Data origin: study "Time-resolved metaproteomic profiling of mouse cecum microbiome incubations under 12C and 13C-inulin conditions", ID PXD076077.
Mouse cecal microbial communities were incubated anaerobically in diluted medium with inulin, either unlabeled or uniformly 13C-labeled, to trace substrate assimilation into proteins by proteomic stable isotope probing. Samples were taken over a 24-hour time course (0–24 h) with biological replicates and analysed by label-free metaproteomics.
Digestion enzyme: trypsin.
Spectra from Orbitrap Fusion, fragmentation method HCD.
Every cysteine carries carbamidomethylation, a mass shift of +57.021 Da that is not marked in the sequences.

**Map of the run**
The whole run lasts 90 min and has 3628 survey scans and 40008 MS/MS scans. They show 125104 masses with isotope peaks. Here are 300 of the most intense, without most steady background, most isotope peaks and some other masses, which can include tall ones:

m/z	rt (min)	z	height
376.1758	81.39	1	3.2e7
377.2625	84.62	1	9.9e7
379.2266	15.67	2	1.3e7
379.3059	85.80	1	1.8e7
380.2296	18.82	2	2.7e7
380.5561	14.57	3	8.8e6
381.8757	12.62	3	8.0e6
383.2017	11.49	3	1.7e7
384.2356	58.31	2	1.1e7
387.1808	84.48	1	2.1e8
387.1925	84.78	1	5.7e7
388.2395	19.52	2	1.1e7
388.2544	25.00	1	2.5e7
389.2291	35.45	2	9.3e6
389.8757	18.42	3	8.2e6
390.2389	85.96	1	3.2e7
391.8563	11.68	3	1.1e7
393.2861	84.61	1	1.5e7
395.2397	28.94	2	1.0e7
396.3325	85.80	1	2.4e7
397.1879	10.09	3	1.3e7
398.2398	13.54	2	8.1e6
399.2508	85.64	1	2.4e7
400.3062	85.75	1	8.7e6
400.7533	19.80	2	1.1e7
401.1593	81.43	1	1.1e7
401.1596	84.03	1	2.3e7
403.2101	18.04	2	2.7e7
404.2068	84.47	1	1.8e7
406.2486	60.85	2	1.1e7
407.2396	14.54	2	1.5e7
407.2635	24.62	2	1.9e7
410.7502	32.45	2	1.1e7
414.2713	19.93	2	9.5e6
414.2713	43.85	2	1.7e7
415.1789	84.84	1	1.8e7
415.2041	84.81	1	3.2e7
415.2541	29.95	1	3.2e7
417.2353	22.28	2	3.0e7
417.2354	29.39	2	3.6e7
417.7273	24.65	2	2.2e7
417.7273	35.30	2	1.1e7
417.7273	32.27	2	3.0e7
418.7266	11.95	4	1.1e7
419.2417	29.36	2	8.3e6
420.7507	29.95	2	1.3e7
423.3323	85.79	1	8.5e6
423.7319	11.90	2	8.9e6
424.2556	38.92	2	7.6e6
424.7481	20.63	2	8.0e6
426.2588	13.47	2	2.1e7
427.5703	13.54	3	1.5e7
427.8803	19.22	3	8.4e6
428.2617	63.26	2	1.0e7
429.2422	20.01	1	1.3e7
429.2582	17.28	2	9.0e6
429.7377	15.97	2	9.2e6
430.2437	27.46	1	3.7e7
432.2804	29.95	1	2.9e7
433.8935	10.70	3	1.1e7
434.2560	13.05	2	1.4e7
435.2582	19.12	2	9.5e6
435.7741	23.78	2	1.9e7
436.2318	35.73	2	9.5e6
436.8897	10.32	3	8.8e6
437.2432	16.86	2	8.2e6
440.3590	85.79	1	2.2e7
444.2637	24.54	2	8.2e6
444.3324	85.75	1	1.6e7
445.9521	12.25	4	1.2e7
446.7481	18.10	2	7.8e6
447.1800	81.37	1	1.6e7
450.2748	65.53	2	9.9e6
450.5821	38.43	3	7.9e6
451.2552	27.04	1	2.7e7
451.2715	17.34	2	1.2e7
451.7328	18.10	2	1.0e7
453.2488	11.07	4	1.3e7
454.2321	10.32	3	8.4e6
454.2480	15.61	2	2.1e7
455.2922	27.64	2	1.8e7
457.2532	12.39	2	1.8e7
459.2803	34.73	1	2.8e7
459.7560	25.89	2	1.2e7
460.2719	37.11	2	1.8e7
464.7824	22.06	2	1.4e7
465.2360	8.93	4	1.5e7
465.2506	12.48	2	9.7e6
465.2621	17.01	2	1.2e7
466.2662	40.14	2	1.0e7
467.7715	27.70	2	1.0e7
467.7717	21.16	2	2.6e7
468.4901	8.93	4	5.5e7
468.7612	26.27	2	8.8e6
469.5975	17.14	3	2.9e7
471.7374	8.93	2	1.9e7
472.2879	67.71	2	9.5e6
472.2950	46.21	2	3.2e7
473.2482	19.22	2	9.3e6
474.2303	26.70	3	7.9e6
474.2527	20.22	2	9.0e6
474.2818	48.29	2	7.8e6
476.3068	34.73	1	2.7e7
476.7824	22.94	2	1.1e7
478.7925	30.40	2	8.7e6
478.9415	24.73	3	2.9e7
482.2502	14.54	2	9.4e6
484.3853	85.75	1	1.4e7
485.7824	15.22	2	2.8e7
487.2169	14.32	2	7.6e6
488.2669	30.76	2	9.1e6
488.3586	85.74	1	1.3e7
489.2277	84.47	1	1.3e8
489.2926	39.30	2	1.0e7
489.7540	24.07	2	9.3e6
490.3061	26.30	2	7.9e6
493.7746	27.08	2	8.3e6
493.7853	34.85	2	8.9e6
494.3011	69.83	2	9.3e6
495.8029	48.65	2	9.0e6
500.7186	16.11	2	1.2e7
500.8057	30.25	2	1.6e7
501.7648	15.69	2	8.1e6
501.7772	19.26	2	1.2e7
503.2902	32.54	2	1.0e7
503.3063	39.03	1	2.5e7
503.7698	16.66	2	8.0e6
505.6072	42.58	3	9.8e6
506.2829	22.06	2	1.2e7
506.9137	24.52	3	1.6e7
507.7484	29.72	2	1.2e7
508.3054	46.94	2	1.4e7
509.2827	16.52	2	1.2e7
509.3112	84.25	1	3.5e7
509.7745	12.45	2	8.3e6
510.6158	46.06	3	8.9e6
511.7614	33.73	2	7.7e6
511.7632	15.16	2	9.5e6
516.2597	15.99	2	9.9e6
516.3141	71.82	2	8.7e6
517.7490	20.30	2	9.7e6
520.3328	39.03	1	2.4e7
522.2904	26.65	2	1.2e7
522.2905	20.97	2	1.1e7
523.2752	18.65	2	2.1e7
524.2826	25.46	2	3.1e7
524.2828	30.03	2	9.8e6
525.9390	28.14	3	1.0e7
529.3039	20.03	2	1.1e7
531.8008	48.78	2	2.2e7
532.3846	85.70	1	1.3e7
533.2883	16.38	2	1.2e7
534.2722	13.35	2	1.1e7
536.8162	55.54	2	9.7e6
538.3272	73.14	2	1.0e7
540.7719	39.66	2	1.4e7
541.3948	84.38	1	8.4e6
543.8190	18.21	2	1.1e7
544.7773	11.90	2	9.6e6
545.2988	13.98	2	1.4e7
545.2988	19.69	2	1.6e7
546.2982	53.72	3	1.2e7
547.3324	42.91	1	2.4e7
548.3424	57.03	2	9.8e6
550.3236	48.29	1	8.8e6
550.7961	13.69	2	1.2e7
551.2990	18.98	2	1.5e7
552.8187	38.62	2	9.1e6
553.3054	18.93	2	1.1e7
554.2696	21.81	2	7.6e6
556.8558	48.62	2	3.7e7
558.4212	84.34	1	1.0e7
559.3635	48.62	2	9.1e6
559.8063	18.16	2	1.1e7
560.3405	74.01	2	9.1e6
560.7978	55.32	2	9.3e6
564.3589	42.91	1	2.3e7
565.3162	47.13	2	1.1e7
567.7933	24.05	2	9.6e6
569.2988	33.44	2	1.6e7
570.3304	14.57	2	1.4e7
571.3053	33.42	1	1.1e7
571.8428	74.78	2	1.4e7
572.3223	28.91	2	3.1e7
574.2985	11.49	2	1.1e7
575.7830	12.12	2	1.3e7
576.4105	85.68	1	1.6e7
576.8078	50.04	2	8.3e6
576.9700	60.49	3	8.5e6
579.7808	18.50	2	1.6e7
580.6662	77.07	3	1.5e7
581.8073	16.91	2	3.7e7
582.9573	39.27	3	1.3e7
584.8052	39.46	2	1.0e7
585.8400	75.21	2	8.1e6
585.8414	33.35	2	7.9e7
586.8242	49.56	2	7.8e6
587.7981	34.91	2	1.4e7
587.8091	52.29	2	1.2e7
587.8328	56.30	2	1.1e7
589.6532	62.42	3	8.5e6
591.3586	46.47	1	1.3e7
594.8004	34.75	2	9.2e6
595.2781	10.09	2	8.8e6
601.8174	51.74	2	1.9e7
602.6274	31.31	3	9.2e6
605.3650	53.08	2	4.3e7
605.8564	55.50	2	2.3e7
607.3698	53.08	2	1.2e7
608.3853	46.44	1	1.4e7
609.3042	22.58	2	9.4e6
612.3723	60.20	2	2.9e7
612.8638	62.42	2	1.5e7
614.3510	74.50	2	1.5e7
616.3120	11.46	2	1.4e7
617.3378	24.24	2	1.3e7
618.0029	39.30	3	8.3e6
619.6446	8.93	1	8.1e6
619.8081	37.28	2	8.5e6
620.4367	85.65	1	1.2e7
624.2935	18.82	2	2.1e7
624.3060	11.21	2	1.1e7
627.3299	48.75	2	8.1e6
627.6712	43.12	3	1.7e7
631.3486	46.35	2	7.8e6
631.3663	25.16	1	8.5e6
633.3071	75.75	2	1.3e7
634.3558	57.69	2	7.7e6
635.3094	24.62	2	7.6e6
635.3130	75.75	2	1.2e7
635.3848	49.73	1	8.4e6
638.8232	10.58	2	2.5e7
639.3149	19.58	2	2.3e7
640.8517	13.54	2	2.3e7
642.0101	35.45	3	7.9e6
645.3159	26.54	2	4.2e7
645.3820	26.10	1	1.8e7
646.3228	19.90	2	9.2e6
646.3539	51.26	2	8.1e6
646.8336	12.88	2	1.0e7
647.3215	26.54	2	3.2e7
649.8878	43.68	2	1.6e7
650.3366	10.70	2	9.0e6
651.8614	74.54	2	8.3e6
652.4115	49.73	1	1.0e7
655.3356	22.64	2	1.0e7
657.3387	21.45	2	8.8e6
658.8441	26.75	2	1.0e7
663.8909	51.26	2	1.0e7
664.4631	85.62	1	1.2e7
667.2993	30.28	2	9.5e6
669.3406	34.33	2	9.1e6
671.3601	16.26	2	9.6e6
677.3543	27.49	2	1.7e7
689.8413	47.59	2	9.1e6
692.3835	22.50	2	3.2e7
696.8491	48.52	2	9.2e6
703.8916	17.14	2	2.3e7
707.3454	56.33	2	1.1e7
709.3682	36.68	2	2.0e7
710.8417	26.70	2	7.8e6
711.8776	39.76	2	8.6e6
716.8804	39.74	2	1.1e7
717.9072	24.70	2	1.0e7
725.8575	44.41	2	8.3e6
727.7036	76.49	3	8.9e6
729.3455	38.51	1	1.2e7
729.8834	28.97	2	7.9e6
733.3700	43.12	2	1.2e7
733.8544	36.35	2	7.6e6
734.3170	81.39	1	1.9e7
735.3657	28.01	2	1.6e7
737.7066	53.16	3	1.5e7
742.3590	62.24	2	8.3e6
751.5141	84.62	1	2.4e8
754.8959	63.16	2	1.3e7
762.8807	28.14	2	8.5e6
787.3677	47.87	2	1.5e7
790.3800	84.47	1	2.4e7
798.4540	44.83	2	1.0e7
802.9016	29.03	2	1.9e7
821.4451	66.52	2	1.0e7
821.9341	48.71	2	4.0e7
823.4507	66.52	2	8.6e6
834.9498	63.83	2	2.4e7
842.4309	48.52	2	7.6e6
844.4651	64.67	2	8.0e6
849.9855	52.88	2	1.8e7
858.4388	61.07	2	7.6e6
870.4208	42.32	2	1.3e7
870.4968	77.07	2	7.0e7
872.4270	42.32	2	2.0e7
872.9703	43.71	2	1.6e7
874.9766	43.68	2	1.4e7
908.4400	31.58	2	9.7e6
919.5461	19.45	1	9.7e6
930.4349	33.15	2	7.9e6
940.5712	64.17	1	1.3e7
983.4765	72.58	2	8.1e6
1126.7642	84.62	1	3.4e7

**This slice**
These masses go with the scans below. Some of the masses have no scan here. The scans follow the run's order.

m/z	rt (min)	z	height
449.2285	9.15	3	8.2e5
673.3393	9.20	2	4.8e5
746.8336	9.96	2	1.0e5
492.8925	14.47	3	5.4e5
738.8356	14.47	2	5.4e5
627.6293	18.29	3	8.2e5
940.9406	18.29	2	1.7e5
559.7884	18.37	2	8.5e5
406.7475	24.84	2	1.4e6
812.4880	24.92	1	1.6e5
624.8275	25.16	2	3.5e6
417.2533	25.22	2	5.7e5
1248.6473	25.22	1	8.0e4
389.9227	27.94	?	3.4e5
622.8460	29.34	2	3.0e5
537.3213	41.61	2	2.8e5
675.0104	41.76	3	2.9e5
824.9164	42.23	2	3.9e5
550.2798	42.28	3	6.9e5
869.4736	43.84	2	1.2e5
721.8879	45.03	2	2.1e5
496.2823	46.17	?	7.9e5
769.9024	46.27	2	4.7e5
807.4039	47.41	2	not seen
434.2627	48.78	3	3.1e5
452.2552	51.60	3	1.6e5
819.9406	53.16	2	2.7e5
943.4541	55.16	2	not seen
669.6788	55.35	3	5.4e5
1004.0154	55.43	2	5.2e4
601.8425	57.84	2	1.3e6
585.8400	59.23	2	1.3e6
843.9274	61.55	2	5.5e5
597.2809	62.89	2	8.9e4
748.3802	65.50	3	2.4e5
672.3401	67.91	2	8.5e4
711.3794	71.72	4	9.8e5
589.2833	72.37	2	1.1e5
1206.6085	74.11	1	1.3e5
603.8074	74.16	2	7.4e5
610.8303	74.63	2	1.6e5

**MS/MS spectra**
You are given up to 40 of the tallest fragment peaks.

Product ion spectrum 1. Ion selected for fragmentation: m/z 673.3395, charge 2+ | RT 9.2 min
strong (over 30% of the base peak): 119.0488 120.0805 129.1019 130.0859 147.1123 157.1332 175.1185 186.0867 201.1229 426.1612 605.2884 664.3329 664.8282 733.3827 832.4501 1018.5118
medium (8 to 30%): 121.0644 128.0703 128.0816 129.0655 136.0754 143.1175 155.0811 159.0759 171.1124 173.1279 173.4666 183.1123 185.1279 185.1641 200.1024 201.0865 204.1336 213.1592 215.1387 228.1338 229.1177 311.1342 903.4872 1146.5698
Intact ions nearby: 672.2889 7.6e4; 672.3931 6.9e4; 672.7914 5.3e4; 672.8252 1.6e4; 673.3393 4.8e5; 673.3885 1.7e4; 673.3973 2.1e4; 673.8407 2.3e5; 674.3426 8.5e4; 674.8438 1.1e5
Top candidate: QAQDAVKEEATR - about even, 60%; QAQDAVKTEAER - less likely, 35%
Explained peaks (top candidate): 664.8282 -> precursor-17^2+, 733.3827 -> y6, 175.1185 -> y1, 664.3329 -> precursor-18^2+, 426.1612 -> b4-17, 605.2884 -> y5, 1018.5118 -> y9, 832.4501 -> y7, 903.4872 -> y8, 200.1024 -> b2, 1146.5698 -> y10, 311.1342 -> b3-17

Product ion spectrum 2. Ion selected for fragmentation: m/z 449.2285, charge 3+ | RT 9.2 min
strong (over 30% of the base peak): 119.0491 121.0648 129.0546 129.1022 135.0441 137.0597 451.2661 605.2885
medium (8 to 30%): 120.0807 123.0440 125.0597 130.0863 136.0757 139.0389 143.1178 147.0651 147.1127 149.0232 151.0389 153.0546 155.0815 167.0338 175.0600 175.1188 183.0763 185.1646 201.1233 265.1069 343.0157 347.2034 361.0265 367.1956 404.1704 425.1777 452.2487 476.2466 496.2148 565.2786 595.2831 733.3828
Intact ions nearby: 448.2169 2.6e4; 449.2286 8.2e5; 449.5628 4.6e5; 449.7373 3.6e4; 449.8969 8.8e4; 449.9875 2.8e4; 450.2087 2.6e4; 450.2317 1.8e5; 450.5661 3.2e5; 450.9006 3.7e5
Top candidate: QAQDAVKEEATR - almost certain, 99%
Explained peaks: 605.2885 -> y5, 175.1188 -> y1, 733.3828 -> y6, 476.2466 -> y4, 367.1956 -> y6^2+, 347.2034 -> y3, 496.2148 -> b5-18, 183.0763 -> b2-17, 425.1777 -> b4-18, 565.2786 -> y10-17^2+, 452.2487 -> y8^2+, 595.2831 -> b6-18

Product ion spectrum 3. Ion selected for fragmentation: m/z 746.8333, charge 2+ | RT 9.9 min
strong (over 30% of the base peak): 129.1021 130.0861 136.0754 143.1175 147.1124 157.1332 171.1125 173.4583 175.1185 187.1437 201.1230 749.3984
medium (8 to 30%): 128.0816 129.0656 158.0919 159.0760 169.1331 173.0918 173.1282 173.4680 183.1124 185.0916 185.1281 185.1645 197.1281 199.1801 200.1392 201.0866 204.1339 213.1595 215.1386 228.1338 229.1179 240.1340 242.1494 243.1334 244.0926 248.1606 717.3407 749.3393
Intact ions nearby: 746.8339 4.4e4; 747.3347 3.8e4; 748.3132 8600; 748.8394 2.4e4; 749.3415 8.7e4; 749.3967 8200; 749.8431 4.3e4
Top candidate: SADGEHAELTSM(+15.99)TK - about even, 60%; none of these - about even, 40%
Explained peaks: 129.1021 -> y1-18, 147.1124 -> y1, 130.0861 -> y1-17, 159.0760 -> b2, 248.1606 -> y2

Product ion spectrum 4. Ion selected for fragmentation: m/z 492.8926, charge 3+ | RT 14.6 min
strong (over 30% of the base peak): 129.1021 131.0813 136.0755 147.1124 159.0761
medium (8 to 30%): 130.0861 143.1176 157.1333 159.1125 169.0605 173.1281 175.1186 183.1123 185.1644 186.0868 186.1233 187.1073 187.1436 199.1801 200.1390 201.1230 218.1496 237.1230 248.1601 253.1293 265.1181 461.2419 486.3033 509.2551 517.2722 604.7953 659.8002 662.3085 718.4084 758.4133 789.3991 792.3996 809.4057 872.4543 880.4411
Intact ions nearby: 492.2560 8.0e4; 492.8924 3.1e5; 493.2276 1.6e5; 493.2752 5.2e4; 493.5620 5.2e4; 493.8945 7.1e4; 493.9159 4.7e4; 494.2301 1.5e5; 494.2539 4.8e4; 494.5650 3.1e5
Top candidate: SADGEHAELTSMTK - highly likely, 90%
Explained peaks: 131.0813 -> a2, 129.1021 -> y1-18, 147.1124 -> y1, 159.0761 -> b2, 130.0861 -> y1-17, 248.1601 -> y2, 659.8002 -> y12^2+, 509.2551 -> y9^2+, 880.4411 -> y8, 809.4057 -> y7

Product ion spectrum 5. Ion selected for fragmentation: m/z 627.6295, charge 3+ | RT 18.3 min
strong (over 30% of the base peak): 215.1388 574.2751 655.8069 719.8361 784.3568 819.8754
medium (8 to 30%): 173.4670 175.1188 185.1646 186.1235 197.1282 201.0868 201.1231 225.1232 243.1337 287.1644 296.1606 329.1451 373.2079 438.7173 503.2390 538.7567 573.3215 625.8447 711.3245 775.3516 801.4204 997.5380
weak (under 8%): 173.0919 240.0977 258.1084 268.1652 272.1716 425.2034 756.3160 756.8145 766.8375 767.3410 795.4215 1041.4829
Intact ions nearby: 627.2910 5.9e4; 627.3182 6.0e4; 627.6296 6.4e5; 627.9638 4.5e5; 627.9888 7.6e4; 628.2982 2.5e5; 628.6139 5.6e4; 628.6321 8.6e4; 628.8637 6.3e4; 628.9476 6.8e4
Top candidate: ELAEQYAAETSDQNRR - almost certain, 99%
Explained peaks: 819.8754 -> y14^2+, 655.8069 -> y11^2+, 215.1388 -> a2, 719.8361 -> y12^2+, 574.2751 -> y10^2+, 784.3568 -> y13^2+, 201.0868 -> internal AE, 711.3245 -> y12-17^2+, 538.7567 -> y9^2+, 243.1337 -> b2, 775.3516 -> y13-18^2+, 175.1188 -> y1, 573.3215 -> y4, 329.1451 -> internal AEQ, 296.1606 -> b3-18, 287.1644 -> y4^2+, 225.1232 -> b2-18, 438.7173 -> y7^2+, 503.2390 -> y8^2+, 240.0977 -> internal EQ-18, 425.2034 -> b4-18, 258.1084 -> internal EQ, 173.0919 -> internal AE-28

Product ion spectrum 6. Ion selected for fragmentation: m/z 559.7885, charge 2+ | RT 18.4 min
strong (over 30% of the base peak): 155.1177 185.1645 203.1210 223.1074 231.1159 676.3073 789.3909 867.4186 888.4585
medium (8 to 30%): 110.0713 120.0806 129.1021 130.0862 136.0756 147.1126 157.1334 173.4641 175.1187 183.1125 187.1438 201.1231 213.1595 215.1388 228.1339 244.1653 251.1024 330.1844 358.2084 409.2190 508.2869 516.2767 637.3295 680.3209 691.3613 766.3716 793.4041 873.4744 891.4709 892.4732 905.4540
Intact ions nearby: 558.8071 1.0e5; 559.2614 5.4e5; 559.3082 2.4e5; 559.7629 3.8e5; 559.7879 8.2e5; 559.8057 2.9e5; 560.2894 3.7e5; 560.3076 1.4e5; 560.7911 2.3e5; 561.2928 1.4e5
Top candidate: VMVICSANPK - almost certain, 99%
Explained peaks: 203.1210 -> a2, 231.1159 -> b2, 888.4585 -> y8, 789.3909 -> y7, 676.3073 -> y6, 185.1645 -> internal VI-28, 330.1844 -> b3, 244.1653 -> y2, 129.1021 -> y1-18, 213.1595 -> internal VI, 147.1126 -> y1, 516.2767 -> y5, 358.2084 -> y3, 130.0862 -> y1-17

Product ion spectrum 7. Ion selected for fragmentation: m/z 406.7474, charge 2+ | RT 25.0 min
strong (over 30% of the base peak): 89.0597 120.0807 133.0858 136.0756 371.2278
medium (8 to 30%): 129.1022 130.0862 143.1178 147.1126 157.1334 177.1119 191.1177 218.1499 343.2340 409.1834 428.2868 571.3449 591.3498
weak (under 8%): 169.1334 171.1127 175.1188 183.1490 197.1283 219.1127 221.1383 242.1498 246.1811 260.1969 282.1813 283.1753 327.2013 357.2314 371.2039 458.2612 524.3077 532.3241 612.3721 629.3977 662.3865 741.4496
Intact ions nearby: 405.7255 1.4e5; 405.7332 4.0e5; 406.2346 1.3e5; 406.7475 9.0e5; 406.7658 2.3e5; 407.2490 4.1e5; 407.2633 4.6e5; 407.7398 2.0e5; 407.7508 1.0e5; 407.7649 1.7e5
Top candidate: AGILDPVK - highly likely, 95%; AGIIDPVK - less likely, 5%
Explained peaks (top candidate): 371.2278 -> y7^2+, 343.2340 -> y3, 147.1126 -> y1, 129.1022 -> y1-18, 571.3449 -> y5, 130.0862 -> y1-17, 458.2612 -> y4, 242.1498 -> b3, 741.4496 -> y7, 246.1811 -> y2

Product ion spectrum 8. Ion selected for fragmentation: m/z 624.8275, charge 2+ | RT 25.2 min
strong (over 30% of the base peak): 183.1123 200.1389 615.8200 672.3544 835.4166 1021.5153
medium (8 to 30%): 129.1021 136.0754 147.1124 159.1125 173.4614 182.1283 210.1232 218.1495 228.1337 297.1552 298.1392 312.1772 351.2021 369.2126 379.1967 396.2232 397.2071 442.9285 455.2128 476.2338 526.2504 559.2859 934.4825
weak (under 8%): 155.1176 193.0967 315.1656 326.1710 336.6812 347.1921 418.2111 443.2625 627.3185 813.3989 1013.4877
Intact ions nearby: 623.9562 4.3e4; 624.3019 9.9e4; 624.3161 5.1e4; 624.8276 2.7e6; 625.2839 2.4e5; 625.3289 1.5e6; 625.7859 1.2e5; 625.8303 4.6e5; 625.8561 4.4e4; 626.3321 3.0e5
Top candidate: QVSVYPVEEAK - almost certain, 99%
Explained peaks: 672.3544 -> y6, 1021.5153 -> y9, 200.1389 -> a2, 835.4166 -> y7, 615.8200 -> precursor-18^2+, 228.1337 -> b2, 210.1232 -> b2-18, 136.0754 -> Imm-Y, 218.1495 -> y2, 397.2071 -> b4-17, 297.1552 -> b3-18, 129.1021 -> y1-18, 476.2338 -> y4, 298.1392 -> b3-17, 396.2232 -> b4-18, 455.2128 -> internal PVEE, 934.4825 -> y8, 147.1124 -> y1, 526.2504 -> internal PVEEA, 559.2859 -> b5-18, 1013.4877 -> b9-18, 336.6812 -> y6^2+, 347.1921 -> y3, 326.1710 -> internal PVE, 418.2111 -> y7^2+, 315.1656 -> b3

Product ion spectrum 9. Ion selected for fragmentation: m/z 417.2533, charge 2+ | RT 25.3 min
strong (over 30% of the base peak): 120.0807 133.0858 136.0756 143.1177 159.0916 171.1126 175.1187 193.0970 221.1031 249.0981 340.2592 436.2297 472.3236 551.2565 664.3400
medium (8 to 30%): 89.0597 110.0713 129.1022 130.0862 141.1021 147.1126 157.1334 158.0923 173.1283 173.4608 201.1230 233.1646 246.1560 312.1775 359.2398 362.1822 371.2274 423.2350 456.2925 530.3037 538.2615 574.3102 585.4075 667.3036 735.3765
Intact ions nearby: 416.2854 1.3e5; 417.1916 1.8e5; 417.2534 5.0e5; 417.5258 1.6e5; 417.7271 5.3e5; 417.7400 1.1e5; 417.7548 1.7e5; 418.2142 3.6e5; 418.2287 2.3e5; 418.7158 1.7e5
Top candidate: (-17.03)-QHLILAR - almost certain, 99%
Explained peaks: 249.0981 -> b2, 175.1187 -> y1, 472.3236 -> y4, 340.2592 -> internal LIL, 221.1031 -> a2, 585.4075 -> y5, 359.2398 -> y3, 362.1822 -> b3, 110.0713 -> Imm-H, 246.1560 -> y2, 158.0923 -> y1-17

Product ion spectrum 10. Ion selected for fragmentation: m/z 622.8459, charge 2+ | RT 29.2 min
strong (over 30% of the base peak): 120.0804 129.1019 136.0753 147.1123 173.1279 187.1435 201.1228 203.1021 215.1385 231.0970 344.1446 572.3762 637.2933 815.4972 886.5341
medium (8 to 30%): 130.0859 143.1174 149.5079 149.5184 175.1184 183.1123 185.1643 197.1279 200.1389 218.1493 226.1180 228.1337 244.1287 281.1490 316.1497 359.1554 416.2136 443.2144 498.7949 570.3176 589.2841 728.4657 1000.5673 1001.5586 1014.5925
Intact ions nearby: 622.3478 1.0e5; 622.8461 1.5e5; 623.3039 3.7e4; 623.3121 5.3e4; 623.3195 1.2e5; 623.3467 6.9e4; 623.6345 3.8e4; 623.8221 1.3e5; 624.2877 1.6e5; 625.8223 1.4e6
Top candidate: TEQASGVGALIAK - almost certain, 99%
Explained peaks: 129.1019 -> y1-18, 815.4972 -> y9, 147.1123 -> y1, 201.1228 -> y2-17, 203.1021 -> a2, 886.5341 -> y10, 231.0970 -> b2, 572.3762 -> y6, 218.1493 -> y2, 728.4657 -> y8, 498.7949 -> y11-18^2+, 130.0859 -> y1-17, 200.1389 -> y2-18, 226.1180 -> internal SGV-18, 228.1337 -> internal VGA, 244.1287 -> internal SGV, 359.1554 -> b3, 1014.5925 -> y11

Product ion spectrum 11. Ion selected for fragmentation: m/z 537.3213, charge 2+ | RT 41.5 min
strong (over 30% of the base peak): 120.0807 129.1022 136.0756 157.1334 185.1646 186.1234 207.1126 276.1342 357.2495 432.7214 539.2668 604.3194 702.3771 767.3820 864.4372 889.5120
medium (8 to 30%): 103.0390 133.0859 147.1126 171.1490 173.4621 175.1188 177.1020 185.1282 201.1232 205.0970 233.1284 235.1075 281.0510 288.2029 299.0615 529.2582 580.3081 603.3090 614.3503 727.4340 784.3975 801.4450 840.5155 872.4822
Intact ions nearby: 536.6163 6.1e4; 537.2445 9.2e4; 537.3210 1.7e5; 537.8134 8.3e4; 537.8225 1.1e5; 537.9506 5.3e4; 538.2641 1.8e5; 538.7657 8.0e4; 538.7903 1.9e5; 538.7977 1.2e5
Top candidate: ALGYVNVPIK - highly likely, 90%
Explained peaks: 157.1334 -> a2, 136.0756 -> Imm-Y, 889.5120 -> y8, 129.1022 -> y1-18, 357.2495 -> y3, 147.1126 -> y1, 185.1282 -> b2, 872.4822 -> y8-17

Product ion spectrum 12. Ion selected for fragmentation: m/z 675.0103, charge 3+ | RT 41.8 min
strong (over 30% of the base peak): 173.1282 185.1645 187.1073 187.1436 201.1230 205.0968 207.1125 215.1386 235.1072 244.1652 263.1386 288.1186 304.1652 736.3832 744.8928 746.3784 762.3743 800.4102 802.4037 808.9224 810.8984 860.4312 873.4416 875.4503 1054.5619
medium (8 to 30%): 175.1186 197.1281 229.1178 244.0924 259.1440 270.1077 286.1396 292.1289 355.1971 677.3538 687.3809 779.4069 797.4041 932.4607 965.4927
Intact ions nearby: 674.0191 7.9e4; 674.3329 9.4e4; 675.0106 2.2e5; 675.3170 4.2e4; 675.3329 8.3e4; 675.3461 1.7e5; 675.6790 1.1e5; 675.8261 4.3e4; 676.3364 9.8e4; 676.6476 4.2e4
Top candidate: FGVVEGLM(+15.99)TTVHSTTATQK - highly likely, 90%
Explained peaks: 304.1652 -> b3, 205.0968 -> b2, 746.3784 -> y14^2+, 873.4416 -> y8, 810.8984 -> y15^2+, 860.4312 -> y16^2+, 736.3832 -> y7, 286.1396 -> internal VEG, 932.4607 -> b9-18

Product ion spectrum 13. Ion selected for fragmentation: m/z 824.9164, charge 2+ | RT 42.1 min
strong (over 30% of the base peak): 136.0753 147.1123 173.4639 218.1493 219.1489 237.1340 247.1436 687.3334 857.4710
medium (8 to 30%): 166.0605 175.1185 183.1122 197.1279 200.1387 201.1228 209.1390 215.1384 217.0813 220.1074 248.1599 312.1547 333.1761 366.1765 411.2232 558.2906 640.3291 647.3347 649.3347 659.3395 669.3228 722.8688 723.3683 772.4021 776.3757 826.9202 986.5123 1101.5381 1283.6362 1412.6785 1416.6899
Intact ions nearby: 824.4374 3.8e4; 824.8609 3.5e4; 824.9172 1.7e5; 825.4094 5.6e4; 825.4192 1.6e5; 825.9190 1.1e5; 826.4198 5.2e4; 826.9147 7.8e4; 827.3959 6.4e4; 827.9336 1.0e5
Top candidate: VHEDISDIDTLYTK - about even, 60%; none of these - about even, 40%
Explained peaks: 237.1340 -> b2, 147.1123 -> y1, 136.0753 -> Imm-Y, 366.1765 -> b3, 248.1599 -> y2, 411.2232 -> y3, 209.1390 -> a2, 1283.6362 -> y11, 1412.6785 -> y12

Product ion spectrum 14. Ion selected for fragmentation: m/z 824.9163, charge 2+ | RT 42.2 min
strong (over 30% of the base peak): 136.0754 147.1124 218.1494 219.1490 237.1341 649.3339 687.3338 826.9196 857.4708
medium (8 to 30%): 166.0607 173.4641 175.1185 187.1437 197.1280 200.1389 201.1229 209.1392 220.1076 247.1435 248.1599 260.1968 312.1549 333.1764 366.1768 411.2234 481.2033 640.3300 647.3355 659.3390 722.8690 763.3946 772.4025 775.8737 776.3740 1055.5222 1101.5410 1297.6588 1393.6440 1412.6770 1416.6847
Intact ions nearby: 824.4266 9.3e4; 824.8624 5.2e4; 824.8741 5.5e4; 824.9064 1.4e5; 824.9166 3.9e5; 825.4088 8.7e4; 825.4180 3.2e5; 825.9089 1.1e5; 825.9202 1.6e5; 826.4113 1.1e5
Top candidate: VHEDISDIDTLYTK - highly likely, 90%
Explained peaks: 237.1341 -> b2, 147.1124 -> y1, 136.0754 -> Imm-Y, 366.1768 -> b3, 248.1599 -> y2, 411.2234 -> y3, 209.1392 -> a2, 1412.6770 -> y12, 1055.5222 -> y9, 481.2033 -> b4

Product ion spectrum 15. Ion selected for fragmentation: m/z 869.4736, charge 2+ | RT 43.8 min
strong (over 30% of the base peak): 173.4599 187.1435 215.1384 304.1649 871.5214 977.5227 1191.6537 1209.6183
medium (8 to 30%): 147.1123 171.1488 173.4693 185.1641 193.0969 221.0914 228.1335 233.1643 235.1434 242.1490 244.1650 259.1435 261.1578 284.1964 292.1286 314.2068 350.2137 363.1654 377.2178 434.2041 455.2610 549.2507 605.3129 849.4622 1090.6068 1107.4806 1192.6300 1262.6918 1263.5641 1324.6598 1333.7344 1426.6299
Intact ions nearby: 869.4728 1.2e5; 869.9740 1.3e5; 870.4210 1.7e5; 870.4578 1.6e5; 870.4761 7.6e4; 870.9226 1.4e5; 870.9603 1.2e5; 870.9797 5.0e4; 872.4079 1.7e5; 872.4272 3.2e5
Top candidate: LAGYAATIQSTNVSTLK - almost certain, 99%
Explained peaks: 1191.6537 -> y11, 977.5227 -> y9, 147.1123 -> y1, 1262.6918 -> y12, 242.1490 -> b3, 1090.6068 -> y10, 849.4622 -> y8, 1333.7344 -> y13
Looks chimeric with: TIVYGVNDDTLTADDK/2 at m/z 870.42, with 215.1384 -> b2, 314.2068 -> b3, 549.2507 -> y5, 1107.4806 -> y10, 1263.5641 -> y12, 1426.6299 -> y13

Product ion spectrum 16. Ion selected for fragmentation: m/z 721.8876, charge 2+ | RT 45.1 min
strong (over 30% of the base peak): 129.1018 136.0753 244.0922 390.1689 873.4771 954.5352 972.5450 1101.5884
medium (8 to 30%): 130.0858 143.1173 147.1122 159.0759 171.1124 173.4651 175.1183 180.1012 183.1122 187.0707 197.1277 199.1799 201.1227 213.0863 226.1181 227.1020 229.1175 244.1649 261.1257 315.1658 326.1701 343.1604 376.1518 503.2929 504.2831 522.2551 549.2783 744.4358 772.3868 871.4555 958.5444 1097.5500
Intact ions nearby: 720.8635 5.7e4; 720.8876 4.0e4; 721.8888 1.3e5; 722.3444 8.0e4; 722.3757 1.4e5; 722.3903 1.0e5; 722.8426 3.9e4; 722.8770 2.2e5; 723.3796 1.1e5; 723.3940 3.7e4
Top candidate: IM(+15.99)EVPVGDQLIGR - highly likely, 90%
Explained peaks: 954.5352 -> y9, 390.1689 -> b3, 261.1257 -> b2, 175.1183 -> y1, 197.1277 -> b2-64, 326.1701 -> b3-64

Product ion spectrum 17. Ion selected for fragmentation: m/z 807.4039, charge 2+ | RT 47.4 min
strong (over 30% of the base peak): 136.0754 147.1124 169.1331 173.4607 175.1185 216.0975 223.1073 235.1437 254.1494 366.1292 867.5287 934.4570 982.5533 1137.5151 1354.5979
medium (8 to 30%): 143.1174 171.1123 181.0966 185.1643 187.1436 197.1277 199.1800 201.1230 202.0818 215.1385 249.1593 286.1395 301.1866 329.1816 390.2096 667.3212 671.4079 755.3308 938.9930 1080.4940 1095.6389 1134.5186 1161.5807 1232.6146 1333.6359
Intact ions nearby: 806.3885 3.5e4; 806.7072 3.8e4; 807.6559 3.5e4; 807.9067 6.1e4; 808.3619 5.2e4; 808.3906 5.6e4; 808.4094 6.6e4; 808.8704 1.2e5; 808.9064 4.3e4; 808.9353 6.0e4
Top candidate: SNDSDIDPVGTLVGPK - highly likely, 90%
Explained peaks: 867.5287 -> y9, 982.5533 -> y10, 147.1124 -> y1, 202.0818 -> b2, 671.4079 -> y7, 301.1866 -> y3, 1095.6389 -> y11

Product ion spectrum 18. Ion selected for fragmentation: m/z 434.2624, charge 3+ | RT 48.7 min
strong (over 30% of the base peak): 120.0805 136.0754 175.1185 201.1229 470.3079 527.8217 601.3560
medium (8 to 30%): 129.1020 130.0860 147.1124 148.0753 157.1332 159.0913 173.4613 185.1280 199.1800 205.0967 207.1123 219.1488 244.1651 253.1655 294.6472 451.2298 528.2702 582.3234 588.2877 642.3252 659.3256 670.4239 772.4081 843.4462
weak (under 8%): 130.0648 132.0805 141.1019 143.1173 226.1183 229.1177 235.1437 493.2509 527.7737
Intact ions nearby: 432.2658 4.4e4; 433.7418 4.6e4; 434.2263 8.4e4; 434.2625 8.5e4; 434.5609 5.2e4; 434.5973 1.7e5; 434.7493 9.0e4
Top candidate: VFDLRPTAIIR - almost certain, 99%
Explained peaks: 120.0805 -> Imm-F, 470.3079 -> y8^2+, 201.1229 -> internal DL-28, 601.3560 -> y10^2+, 527.8217 -> y9^2+, 175.1185 -> y1, 219.1488 -> a2, 670.4239 -> y6, 157.1332 -> internal AI-28, 185.1280 -> internal AI, 229.1177 -> internal DL

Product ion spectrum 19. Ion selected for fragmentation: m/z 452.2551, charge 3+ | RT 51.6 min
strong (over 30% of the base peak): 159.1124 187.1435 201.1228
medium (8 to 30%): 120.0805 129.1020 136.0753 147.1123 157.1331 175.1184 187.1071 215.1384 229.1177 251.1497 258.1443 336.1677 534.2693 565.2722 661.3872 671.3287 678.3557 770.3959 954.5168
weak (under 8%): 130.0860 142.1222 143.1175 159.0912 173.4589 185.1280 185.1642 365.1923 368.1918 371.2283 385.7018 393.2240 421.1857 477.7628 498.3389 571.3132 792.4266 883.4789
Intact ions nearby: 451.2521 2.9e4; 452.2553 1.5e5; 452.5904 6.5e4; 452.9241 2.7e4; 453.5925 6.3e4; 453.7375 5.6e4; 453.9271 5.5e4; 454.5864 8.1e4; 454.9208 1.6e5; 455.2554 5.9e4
Top candidate: TISVAIVHIMDR - almost certain, 99%
Explained peaks: 187.1435 -> a2, 201.1228 -> internal IS, 159.1124 -> internal SV-28, 258.1443 -> internal SVA, 175.1184 -> y1, 671.3287 -> y5, 770.3959 -> y6, 187.1071 -> internal SV, 954.5168 -> y8, 157.1331 -> internal AI-28, 534.2693 -> y4, 215.1384 -> b2, 251.1497 -> internal HI, 336.1677 -> y5^2+, 185.1280 -> internal AI, 477.7628 -> y8^2+, 421.1857 -> y3, 385.7018 -> y6^2+, 371.2283 -> internal ISVA, 883.4789 -> y7

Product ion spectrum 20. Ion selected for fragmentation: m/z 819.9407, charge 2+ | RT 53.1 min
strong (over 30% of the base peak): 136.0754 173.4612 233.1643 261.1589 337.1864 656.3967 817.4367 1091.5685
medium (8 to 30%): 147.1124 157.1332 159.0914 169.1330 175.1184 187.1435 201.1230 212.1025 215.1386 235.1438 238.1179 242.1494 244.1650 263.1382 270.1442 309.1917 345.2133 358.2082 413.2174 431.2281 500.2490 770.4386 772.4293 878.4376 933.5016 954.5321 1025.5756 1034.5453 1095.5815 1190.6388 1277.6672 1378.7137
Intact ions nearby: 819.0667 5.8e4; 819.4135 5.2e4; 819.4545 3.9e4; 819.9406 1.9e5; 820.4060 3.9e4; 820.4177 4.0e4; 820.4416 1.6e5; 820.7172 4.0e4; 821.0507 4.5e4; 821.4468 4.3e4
Top candidate: FITSVGTYNPLTTPK - almost certain, 99%
Explained peaks: 233.1643 -> a2, 1091.5685 -> y10, 261.1589 -> b2, 136.0754 -> Imm-Y, 656.3967 -> y6, 244.1650 -> y2, 1378.7137 -> y13, 147.1124 -> y1, 1190.6388 -> y11, 431.2281 -> b4-18, 770.4386 -> y7, 1277.6672 -> y12, 215.1386 -> internal IT, 345.2133 -> y3, 1034.5453 -> y9, 933.5016 -> y8, 212.1025 -> internal NP, 187.1435 -> internal IT-28

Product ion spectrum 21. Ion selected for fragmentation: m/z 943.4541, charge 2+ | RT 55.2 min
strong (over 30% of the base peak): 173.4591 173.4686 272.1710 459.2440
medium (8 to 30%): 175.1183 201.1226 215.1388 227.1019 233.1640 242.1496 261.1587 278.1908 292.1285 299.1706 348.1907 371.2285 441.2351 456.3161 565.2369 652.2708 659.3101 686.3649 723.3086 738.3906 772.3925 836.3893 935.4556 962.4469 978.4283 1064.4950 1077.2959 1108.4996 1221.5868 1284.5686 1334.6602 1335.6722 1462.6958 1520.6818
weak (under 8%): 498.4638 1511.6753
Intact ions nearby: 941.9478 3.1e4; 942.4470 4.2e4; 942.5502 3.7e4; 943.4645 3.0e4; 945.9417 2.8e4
Top candidate: LFSLDNEEVIASGM(+15.99)ADR isolated at M+3 - almost certain, 99%
Explained peaks: 175.1183 -> y1, 836.3893 -> y8, 233.1640 -> a2, 348.1907 -> b3, 371.2285 -> internal VIAS, 261.1587 -> b2, 772.3925 -> y8-64, 652.2708 -> y6, 935.4556 -> y9, 723.3086 -> y7, 659.3101 -> y7-64, 1064.4950 -> y10, 565.2369 -> y5

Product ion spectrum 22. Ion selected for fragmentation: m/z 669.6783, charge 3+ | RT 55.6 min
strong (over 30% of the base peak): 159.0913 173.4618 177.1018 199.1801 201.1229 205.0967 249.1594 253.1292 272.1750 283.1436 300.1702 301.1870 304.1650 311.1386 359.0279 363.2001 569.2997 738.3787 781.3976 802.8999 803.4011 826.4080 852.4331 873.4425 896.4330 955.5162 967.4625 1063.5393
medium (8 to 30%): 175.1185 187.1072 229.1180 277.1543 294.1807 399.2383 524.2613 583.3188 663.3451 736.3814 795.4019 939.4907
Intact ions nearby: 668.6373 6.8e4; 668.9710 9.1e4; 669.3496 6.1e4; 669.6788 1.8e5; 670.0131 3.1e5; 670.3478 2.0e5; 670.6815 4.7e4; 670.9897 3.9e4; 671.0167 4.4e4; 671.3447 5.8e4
Compared with scan 12, the neutral mass is about 16.00 Da lighter. Recurring here: that scan's b2, b3, y7 and y8. Shifted by that mass, divided by the ion's charge: that scan's y14^2+ to 738.3787, y15^2+ to 802.8999, y16^2+ to 852.4331.
Top candidate: FGVVEGLMTTVHSTTATQK - highly likely, 90%
Explained peaks: 205.0967 -> b2, 803.4011 -> y15^2+ M+1, 304.1650 -> b3, 738.3787 -> y14^2+, 873.4425 -> y8, 802.8999 -> y15^2+, 852.4331 -> y16^2+, 177.1018 -> a2, 736.3814 -> y7

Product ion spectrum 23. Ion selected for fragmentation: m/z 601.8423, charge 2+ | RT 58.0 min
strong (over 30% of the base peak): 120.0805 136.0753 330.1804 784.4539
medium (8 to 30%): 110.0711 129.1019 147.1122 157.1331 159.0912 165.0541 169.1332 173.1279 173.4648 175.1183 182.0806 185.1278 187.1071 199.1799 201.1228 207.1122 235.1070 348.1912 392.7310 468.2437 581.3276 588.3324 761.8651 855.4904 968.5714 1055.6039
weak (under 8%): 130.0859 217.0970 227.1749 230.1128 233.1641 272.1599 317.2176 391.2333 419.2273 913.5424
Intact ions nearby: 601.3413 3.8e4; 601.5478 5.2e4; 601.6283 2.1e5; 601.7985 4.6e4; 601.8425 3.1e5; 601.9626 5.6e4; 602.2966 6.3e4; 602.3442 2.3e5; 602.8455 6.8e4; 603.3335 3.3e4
Top candidate: FSLAPVAAELGK - almost certain, 99%
Explained peaks: 784.4539 -> y8, 330.1804 -> b3-18, 120.0805 -> Imm-F, 392.7310 -> y8^2+, 855.4904 -> y9, 235.1070 -> b2, 207.1122 -> a2, 201.1228 -> internal SL, 129.1019 -> y1-18, 588.3324 -> y6, 157.1331 -> internal LA-28, 468.2437 -> internal PVAAE, 968.5714 -> y10, 348.1912 -> b3, 173.1279 -> internal SL-28, 187.1071 -> y2-17, 185.1278 -> internal LA, 147.1122 -> y1, 1055.6039 -> y11, 581.3276 -> internal PVAAEL, 217.0970 -> b2-18, 419.2273 -> b4, 272.1599 -> internal SLA, 317.2176 -> y3, 130.0859 -> y1-17, 391.2333 -> a4

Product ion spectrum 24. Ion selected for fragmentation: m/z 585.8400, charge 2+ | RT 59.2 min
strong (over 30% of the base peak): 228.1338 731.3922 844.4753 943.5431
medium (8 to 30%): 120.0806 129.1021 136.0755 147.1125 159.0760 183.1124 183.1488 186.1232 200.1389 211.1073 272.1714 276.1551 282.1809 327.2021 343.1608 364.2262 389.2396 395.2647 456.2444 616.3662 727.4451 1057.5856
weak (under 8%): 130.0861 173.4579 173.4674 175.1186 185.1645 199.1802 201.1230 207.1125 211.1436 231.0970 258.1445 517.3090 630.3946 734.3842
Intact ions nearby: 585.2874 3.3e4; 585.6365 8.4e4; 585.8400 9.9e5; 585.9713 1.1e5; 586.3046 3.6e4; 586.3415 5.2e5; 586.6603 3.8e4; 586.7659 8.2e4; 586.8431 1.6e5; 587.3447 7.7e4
Top candidate: LNVIDNLLEK - almost certain, 99%
Explained peaks: 228.1338 -> b2, 844.4753 -> y7, 731.3922 -> y6, 943.5431 -> y8, 327.2021 -> b3, 211.1073 -> b2-17, 1057.5856 -> y9, 129.1021 -> y1-18, 616.3662 -> y5, 147.1125 -> y1, 343.1608 -> internal IDN, 389.2396 -> y3, 200.1389 -> a2, 456.2444 -> internal IDNL, 276.1551 -> y2, 258.1445 -> y2-18, 130.0861 -> y1-17

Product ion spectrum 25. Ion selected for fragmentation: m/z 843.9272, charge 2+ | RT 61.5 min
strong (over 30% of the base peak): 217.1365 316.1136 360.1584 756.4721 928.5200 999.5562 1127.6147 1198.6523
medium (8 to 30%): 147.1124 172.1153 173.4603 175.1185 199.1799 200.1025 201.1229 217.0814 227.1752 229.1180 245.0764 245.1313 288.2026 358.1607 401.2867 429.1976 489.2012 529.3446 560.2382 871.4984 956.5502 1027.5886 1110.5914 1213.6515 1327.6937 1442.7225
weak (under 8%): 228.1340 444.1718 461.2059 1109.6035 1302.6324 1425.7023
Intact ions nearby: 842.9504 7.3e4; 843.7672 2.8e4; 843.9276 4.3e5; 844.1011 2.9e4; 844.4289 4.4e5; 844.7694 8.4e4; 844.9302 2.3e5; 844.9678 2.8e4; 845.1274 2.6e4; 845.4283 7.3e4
Top candidate: MLDEAQAGDNIGALLR - almost certain, 99%
Explained peaks: 999.5562 -> y10, 928.5200 -> y9, 217.1365 -> a2, 1127.6147 -> y11, 316.1136 -> internal DEA, 1198.6523 -> y12, 360.1584 -> b3, 756.4721 -> y7, 245.0764 -> internal DE, 529.3446 -> y5, 1110.5914 -> y11-17, 1442.7225 -> y14, 175.1185 -> y1, 245.1313 -> b2, 288.2026 -> y2, 229.1180 -> internal LD, 401.2867 -> y3, 1327.6937 -> y13, 199.1799 -> internal LL-28, 489.2012 -> b4, 201.1229 -> internal LD-28, 871.4984 -> y8, 358.1607 -> internal LDE, 429.1976 -> internal LDEA, 217.0814 -> internal DE-28, 560.2382 -> b5, 227.1752 -> internal LL, 200.1025 -> internal AQ, 461.2059 -> a4, 228.1340 -> internal NI, 1109.6035 -> y11-18, 1425.7023 -> y14-17, 444.1718 -> internal DEAQ

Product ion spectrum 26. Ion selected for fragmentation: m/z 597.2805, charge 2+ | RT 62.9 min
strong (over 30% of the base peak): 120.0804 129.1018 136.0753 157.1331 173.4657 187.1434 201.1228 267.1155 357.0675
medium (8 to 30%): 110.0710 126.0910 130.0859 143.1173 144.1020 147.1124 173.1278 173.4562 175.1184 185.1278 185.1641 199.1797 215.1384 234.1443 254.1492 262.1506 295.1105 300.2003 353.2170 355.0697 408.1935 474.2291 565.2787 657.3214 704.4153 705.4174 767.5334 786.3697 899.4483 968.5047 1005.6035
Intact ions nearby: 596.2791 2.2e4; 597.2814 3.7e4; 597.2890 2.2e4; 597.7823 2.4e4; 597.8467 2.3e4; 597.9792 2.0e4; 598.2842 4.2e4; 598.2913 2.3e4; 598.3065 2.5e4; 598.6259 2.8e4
Top candidate: M(+15.99)FLEFFESK - almost certain, 99%
Explained peaks: 120.0804 -> Imm-F, 267.1155 -> a2, 129.1018 -> y1-18, 147.1124 -> y1, 234.1443 -> y2, 899.4483 -> y7, 657.3214 -> y5, 130.0859 -> y1-17, 295.1105 -> b2, 565.2787 -> precursor-64^2+, 786.3697 -> y6, 408.1935 -> b3

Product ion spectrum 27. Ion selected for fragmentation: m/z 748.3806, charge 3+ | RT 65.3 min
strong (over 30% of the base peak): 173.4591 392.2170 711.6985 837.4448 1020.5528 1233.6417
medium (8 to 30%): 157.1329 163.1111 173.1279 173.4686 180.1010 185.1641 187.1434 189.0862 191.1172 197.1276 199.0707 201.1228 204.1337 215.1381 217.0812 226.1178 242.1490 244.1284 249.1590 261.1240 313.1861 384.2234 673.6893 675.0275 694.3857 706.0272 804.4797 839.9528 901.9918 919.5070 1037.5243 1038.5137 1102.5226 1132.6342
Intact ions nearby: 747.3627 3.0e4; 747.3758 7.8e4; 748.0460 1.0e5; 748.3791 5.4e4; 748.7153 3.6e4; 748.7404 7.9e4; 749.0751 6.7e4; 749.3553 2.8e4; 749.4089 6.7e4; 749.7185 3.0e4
Top candidate: EVDFPFLM(+15.99)PIEDVFTITGR isolated at M+1 - about even, 40%; MKTQYEQTLAELNRYTPR isolated at M+1 - less likely, 5%; none of these - about even, 55%
Explained peaks (top candidate): 201.1228 -> a2, 1037.5243 -> y9, 694.3857 -> y6

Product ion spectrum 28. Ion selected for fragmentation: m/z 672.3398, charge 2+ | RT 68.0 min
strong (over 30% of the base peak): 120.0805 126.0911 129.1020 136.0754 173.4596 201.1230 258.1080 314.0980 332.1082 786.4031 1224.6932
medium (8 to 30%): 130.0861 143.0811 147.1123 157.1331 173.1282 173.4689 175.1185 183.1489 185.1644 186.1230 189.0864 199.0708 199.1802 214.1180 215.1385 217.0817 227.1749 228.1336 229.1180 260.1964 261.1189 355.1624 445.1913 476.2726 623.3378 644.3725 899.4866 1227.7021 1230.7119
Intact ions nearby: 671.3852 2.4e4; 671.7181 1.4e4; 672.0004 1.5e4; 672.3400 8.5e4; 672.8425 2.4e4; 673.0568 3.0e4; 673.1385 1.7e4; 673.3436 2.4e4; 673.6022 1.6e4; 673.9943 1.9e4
Top candidate: not identified

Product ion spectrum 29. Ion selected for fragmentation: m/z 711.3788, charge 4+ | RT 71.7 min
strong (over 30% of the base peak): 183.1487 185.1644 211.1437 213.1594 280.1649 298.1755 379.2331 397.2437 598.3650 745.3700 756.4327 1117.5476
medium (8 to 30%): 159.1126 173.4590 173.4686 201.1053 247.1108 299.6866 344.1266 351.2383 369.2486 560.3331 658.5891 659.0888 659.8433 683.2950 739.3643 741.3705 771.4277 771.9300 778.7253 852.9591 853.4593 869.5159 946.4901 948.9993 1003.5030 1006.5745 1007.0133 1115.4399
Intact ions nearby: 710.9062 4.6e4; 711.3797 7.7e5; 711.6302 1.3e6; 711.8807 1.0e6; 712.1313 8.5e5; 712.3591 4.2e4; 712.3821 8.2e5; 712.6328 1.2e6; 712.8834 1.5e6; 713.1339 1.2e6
Top candidate: VLPLSVPMDGEYGLHDIHIGTPAVVGR - about even, 45%; VLPLSVPMDGEYGLHDLHIGTPAVVGR - about even, 45%
Explained peaks (top candidate): 298.1755 -> internal PLS, 185.1644 -> a2, 745.3700 -> y21^3+, 756.4327 -> y8, 598.3650 -> y6, 280.1649 -> internal PLS-18, 1117.5476 -> y21^2+, 397.2437 -> internal PLSV, 213.1594 -> b2, 869.5159 -> y9, 299.6866 -> y6^2+, 560.3331 -> y11^2+, 1006.5745 -> y10, 1003.5030 -> y19^2+, 853.4593 -> y16^2+ M+1, 344.1266 -> internal PMD, 852.9591 -> y16^2+, 771.9300 -> y15^2+ M+1, 771.4277 -> y15^2+

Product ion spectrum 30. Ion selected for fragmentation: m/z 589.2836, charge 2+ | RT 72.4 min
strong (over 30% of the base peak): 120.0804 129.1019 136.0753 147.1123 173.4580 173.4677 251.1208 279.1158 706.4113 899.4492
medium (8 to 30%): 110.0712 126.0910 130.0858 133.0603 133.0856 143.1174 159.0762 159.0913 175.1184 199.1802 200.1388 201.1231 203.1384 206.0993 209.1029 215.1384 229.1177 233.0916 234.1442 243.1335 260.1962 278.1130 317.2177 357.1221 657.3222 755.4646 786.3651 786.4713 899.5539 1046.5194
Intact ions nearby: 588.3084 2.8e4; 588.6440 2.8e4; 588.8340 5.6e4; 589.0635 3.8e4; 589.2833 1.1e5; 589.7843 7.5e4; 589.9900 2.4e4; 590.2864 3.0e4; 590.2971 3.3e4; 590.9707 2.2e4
Against scan 26, the neutral mass is about 15.99 Da lighter. The peaks in common include that scan's y1, y2, y5, y6 and y7. Moved by the same mass: scan 26's b2 to 279.1158.
Top candidate: MFLEFFESK - almost certain, 99%
Explained peaks: 251.1208 -> a2, 120.0804 -> Imm-F, 899.4492 -> y7, 279.1158 -> b2, 129.1019 -> y1-18, 147.1123 -> y1, 786.3651 -> y6, 1046.5194 -> y8, 130.0858 -> y1-17, 657.3222 -> y5, 234.1442 -> y2

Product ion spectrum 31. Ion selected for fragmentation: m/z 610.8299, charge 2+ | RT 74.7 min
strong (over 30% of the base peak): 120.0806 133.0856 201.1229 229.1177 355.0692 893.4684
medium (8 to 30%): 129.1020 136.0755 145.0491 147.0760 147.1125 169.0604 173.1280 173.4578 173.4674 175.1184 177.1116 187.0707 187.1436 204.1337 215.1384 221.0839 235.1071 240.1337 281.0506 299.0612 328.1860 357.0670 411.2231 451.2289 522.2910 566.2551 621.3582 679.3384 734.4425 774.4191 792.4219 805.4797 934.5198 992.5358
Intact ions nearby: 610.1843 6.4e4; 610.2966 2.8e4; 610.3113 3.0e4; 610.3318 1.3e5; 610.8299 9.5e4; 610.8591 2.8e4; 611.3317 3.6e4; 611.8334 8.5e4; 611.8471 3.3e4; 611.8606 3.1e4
Top candidate: DLVTILDFER - almost certain, 99%
Explained peaks: 201.1229 -> a2, 229.1177 -> b2, 893.4684 -> y7, 120.0806 -> Imm-F, 679.3384 -> y5, 792.4219 -> y6, 992.5358 -> y8, 328.1860 -> b3, 566.2551 -> y4, 411.2231 -> b4-18, 175.1184 -> y1, 774.4191 -> y6-18, 451.2289 -> y3

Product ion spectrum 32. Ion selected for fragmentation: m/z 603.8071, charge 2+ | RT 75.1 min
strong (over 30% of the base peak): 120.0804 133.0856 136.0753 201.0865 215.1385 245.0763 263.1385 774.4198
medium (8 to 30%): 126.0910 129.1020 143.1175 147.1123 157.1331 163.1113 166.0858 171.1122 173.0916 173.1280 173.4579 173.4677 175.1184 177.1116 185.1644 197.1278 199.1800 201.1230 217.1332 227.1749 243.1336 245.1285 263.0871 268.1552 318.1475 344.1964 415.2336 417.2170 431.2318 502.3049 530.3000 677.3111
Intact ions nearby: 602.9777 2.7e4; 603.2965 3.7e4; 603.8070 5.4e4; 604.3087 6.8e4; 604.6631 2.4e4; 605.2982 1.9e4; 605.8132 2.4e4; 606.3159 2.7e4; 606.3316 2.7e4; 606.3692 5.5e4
Top candidate: VM(+15.99)GLLPFVAED - highly likely, 90%
Explained peaks: 120.0804 -> Imm-F, 774.4198 -> b7, 245.0763 -> y2-18, 530.3000 -> b5, 344.1964 -> internal PFV, 417.2170 -> b4, 318.1475 -> internal M(+15.99)GL, 263.0871 -> y2, 677.3111 -> y6, 431.2318 -> internal M(+15.99)GLL, 415.2336 -> internal PFVA, 502.3049 -> a5

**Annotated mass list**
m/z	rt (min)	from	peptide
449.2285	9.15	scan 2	QAQDAVKEEATR
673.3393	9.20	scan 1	QAQDAVKEEATR (uncertain)
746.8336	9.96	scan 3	SADGEHAELTSM(+15.99)TK (uncertain)
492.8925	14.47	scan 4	SADGEHAELTSMTK
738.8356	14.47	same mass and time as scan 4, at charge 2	SADGEHAELTSMTK
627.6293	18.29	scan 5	ELAEQYAAETSDQNRR
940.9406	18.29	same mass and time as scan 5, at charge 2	ELAEQYAAETSDQNRR
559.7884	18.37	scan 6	VMVICSANPK
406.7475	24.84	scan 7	AGILDPVK
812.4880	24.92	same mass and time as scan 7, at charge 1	AGILDPVK
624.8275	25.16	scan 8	QVSVYPVEEAK
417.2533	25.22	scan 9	(-17.03)-QHLILAR
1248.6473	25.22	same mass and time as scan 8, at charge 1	QVSVYPVEEAK
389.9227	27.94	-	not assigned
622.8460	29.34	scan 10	TEQASGVGALIAK
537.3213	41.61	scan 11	ALGYVNVPIK
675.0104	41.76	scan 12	FGVVEGLM(+15.99)TTVHSTTATQK
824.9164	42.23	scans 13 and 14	VHEDISDIDTLYTK
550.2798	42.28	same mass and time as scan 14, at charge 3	VHEDISDIDTLYTK
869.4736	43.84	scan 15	LAGYAATIQSTNVSTLK
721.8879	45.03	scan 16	IM(+15.99)EVPVGDQLIGR
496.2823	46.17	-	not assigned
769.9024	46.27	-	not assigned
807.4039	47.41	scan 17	SNDSDIDPVGTLVGPK
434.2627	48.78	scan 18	VFDLRPTAIIR
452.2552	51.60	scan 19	TISVAIVHIMDR
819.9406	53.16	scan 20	FITSVGTYNPLTTPK
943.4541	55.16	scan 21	LFSLDNEEVIASGM(+15.99)ADR isolated at M+3
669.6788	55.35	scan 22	FGVVEGLMTTVHSTTATQK
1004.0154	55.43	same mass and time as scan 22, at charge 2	FGVVEGLMTTVHSTTATQK
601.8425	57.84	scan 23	FSLAPVAAELGK
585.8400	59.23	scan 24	LNVIDNLLEK
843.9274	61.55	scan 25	MLDEAQAGDNIGALLR
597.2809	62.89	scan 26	M(+15.99)FLEFFESK
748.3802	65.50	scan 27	EVDFPFLM(+15.99)PIEDVFTITGR isolated at M+1 (only a guess)
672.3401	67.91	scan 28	not assigned
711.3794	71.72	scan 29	VLPLSVPMDGEYGLHDIHIGTPAVVGR (I or L uncertain)
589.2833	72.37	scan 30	MFLEFFESK
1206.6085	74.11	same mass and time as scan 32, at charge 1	VM(+15.99)GLLPFVAED
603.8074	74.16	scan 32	VM(+15.99)GLLPFVAED
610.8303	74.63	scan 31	DLVTILDFER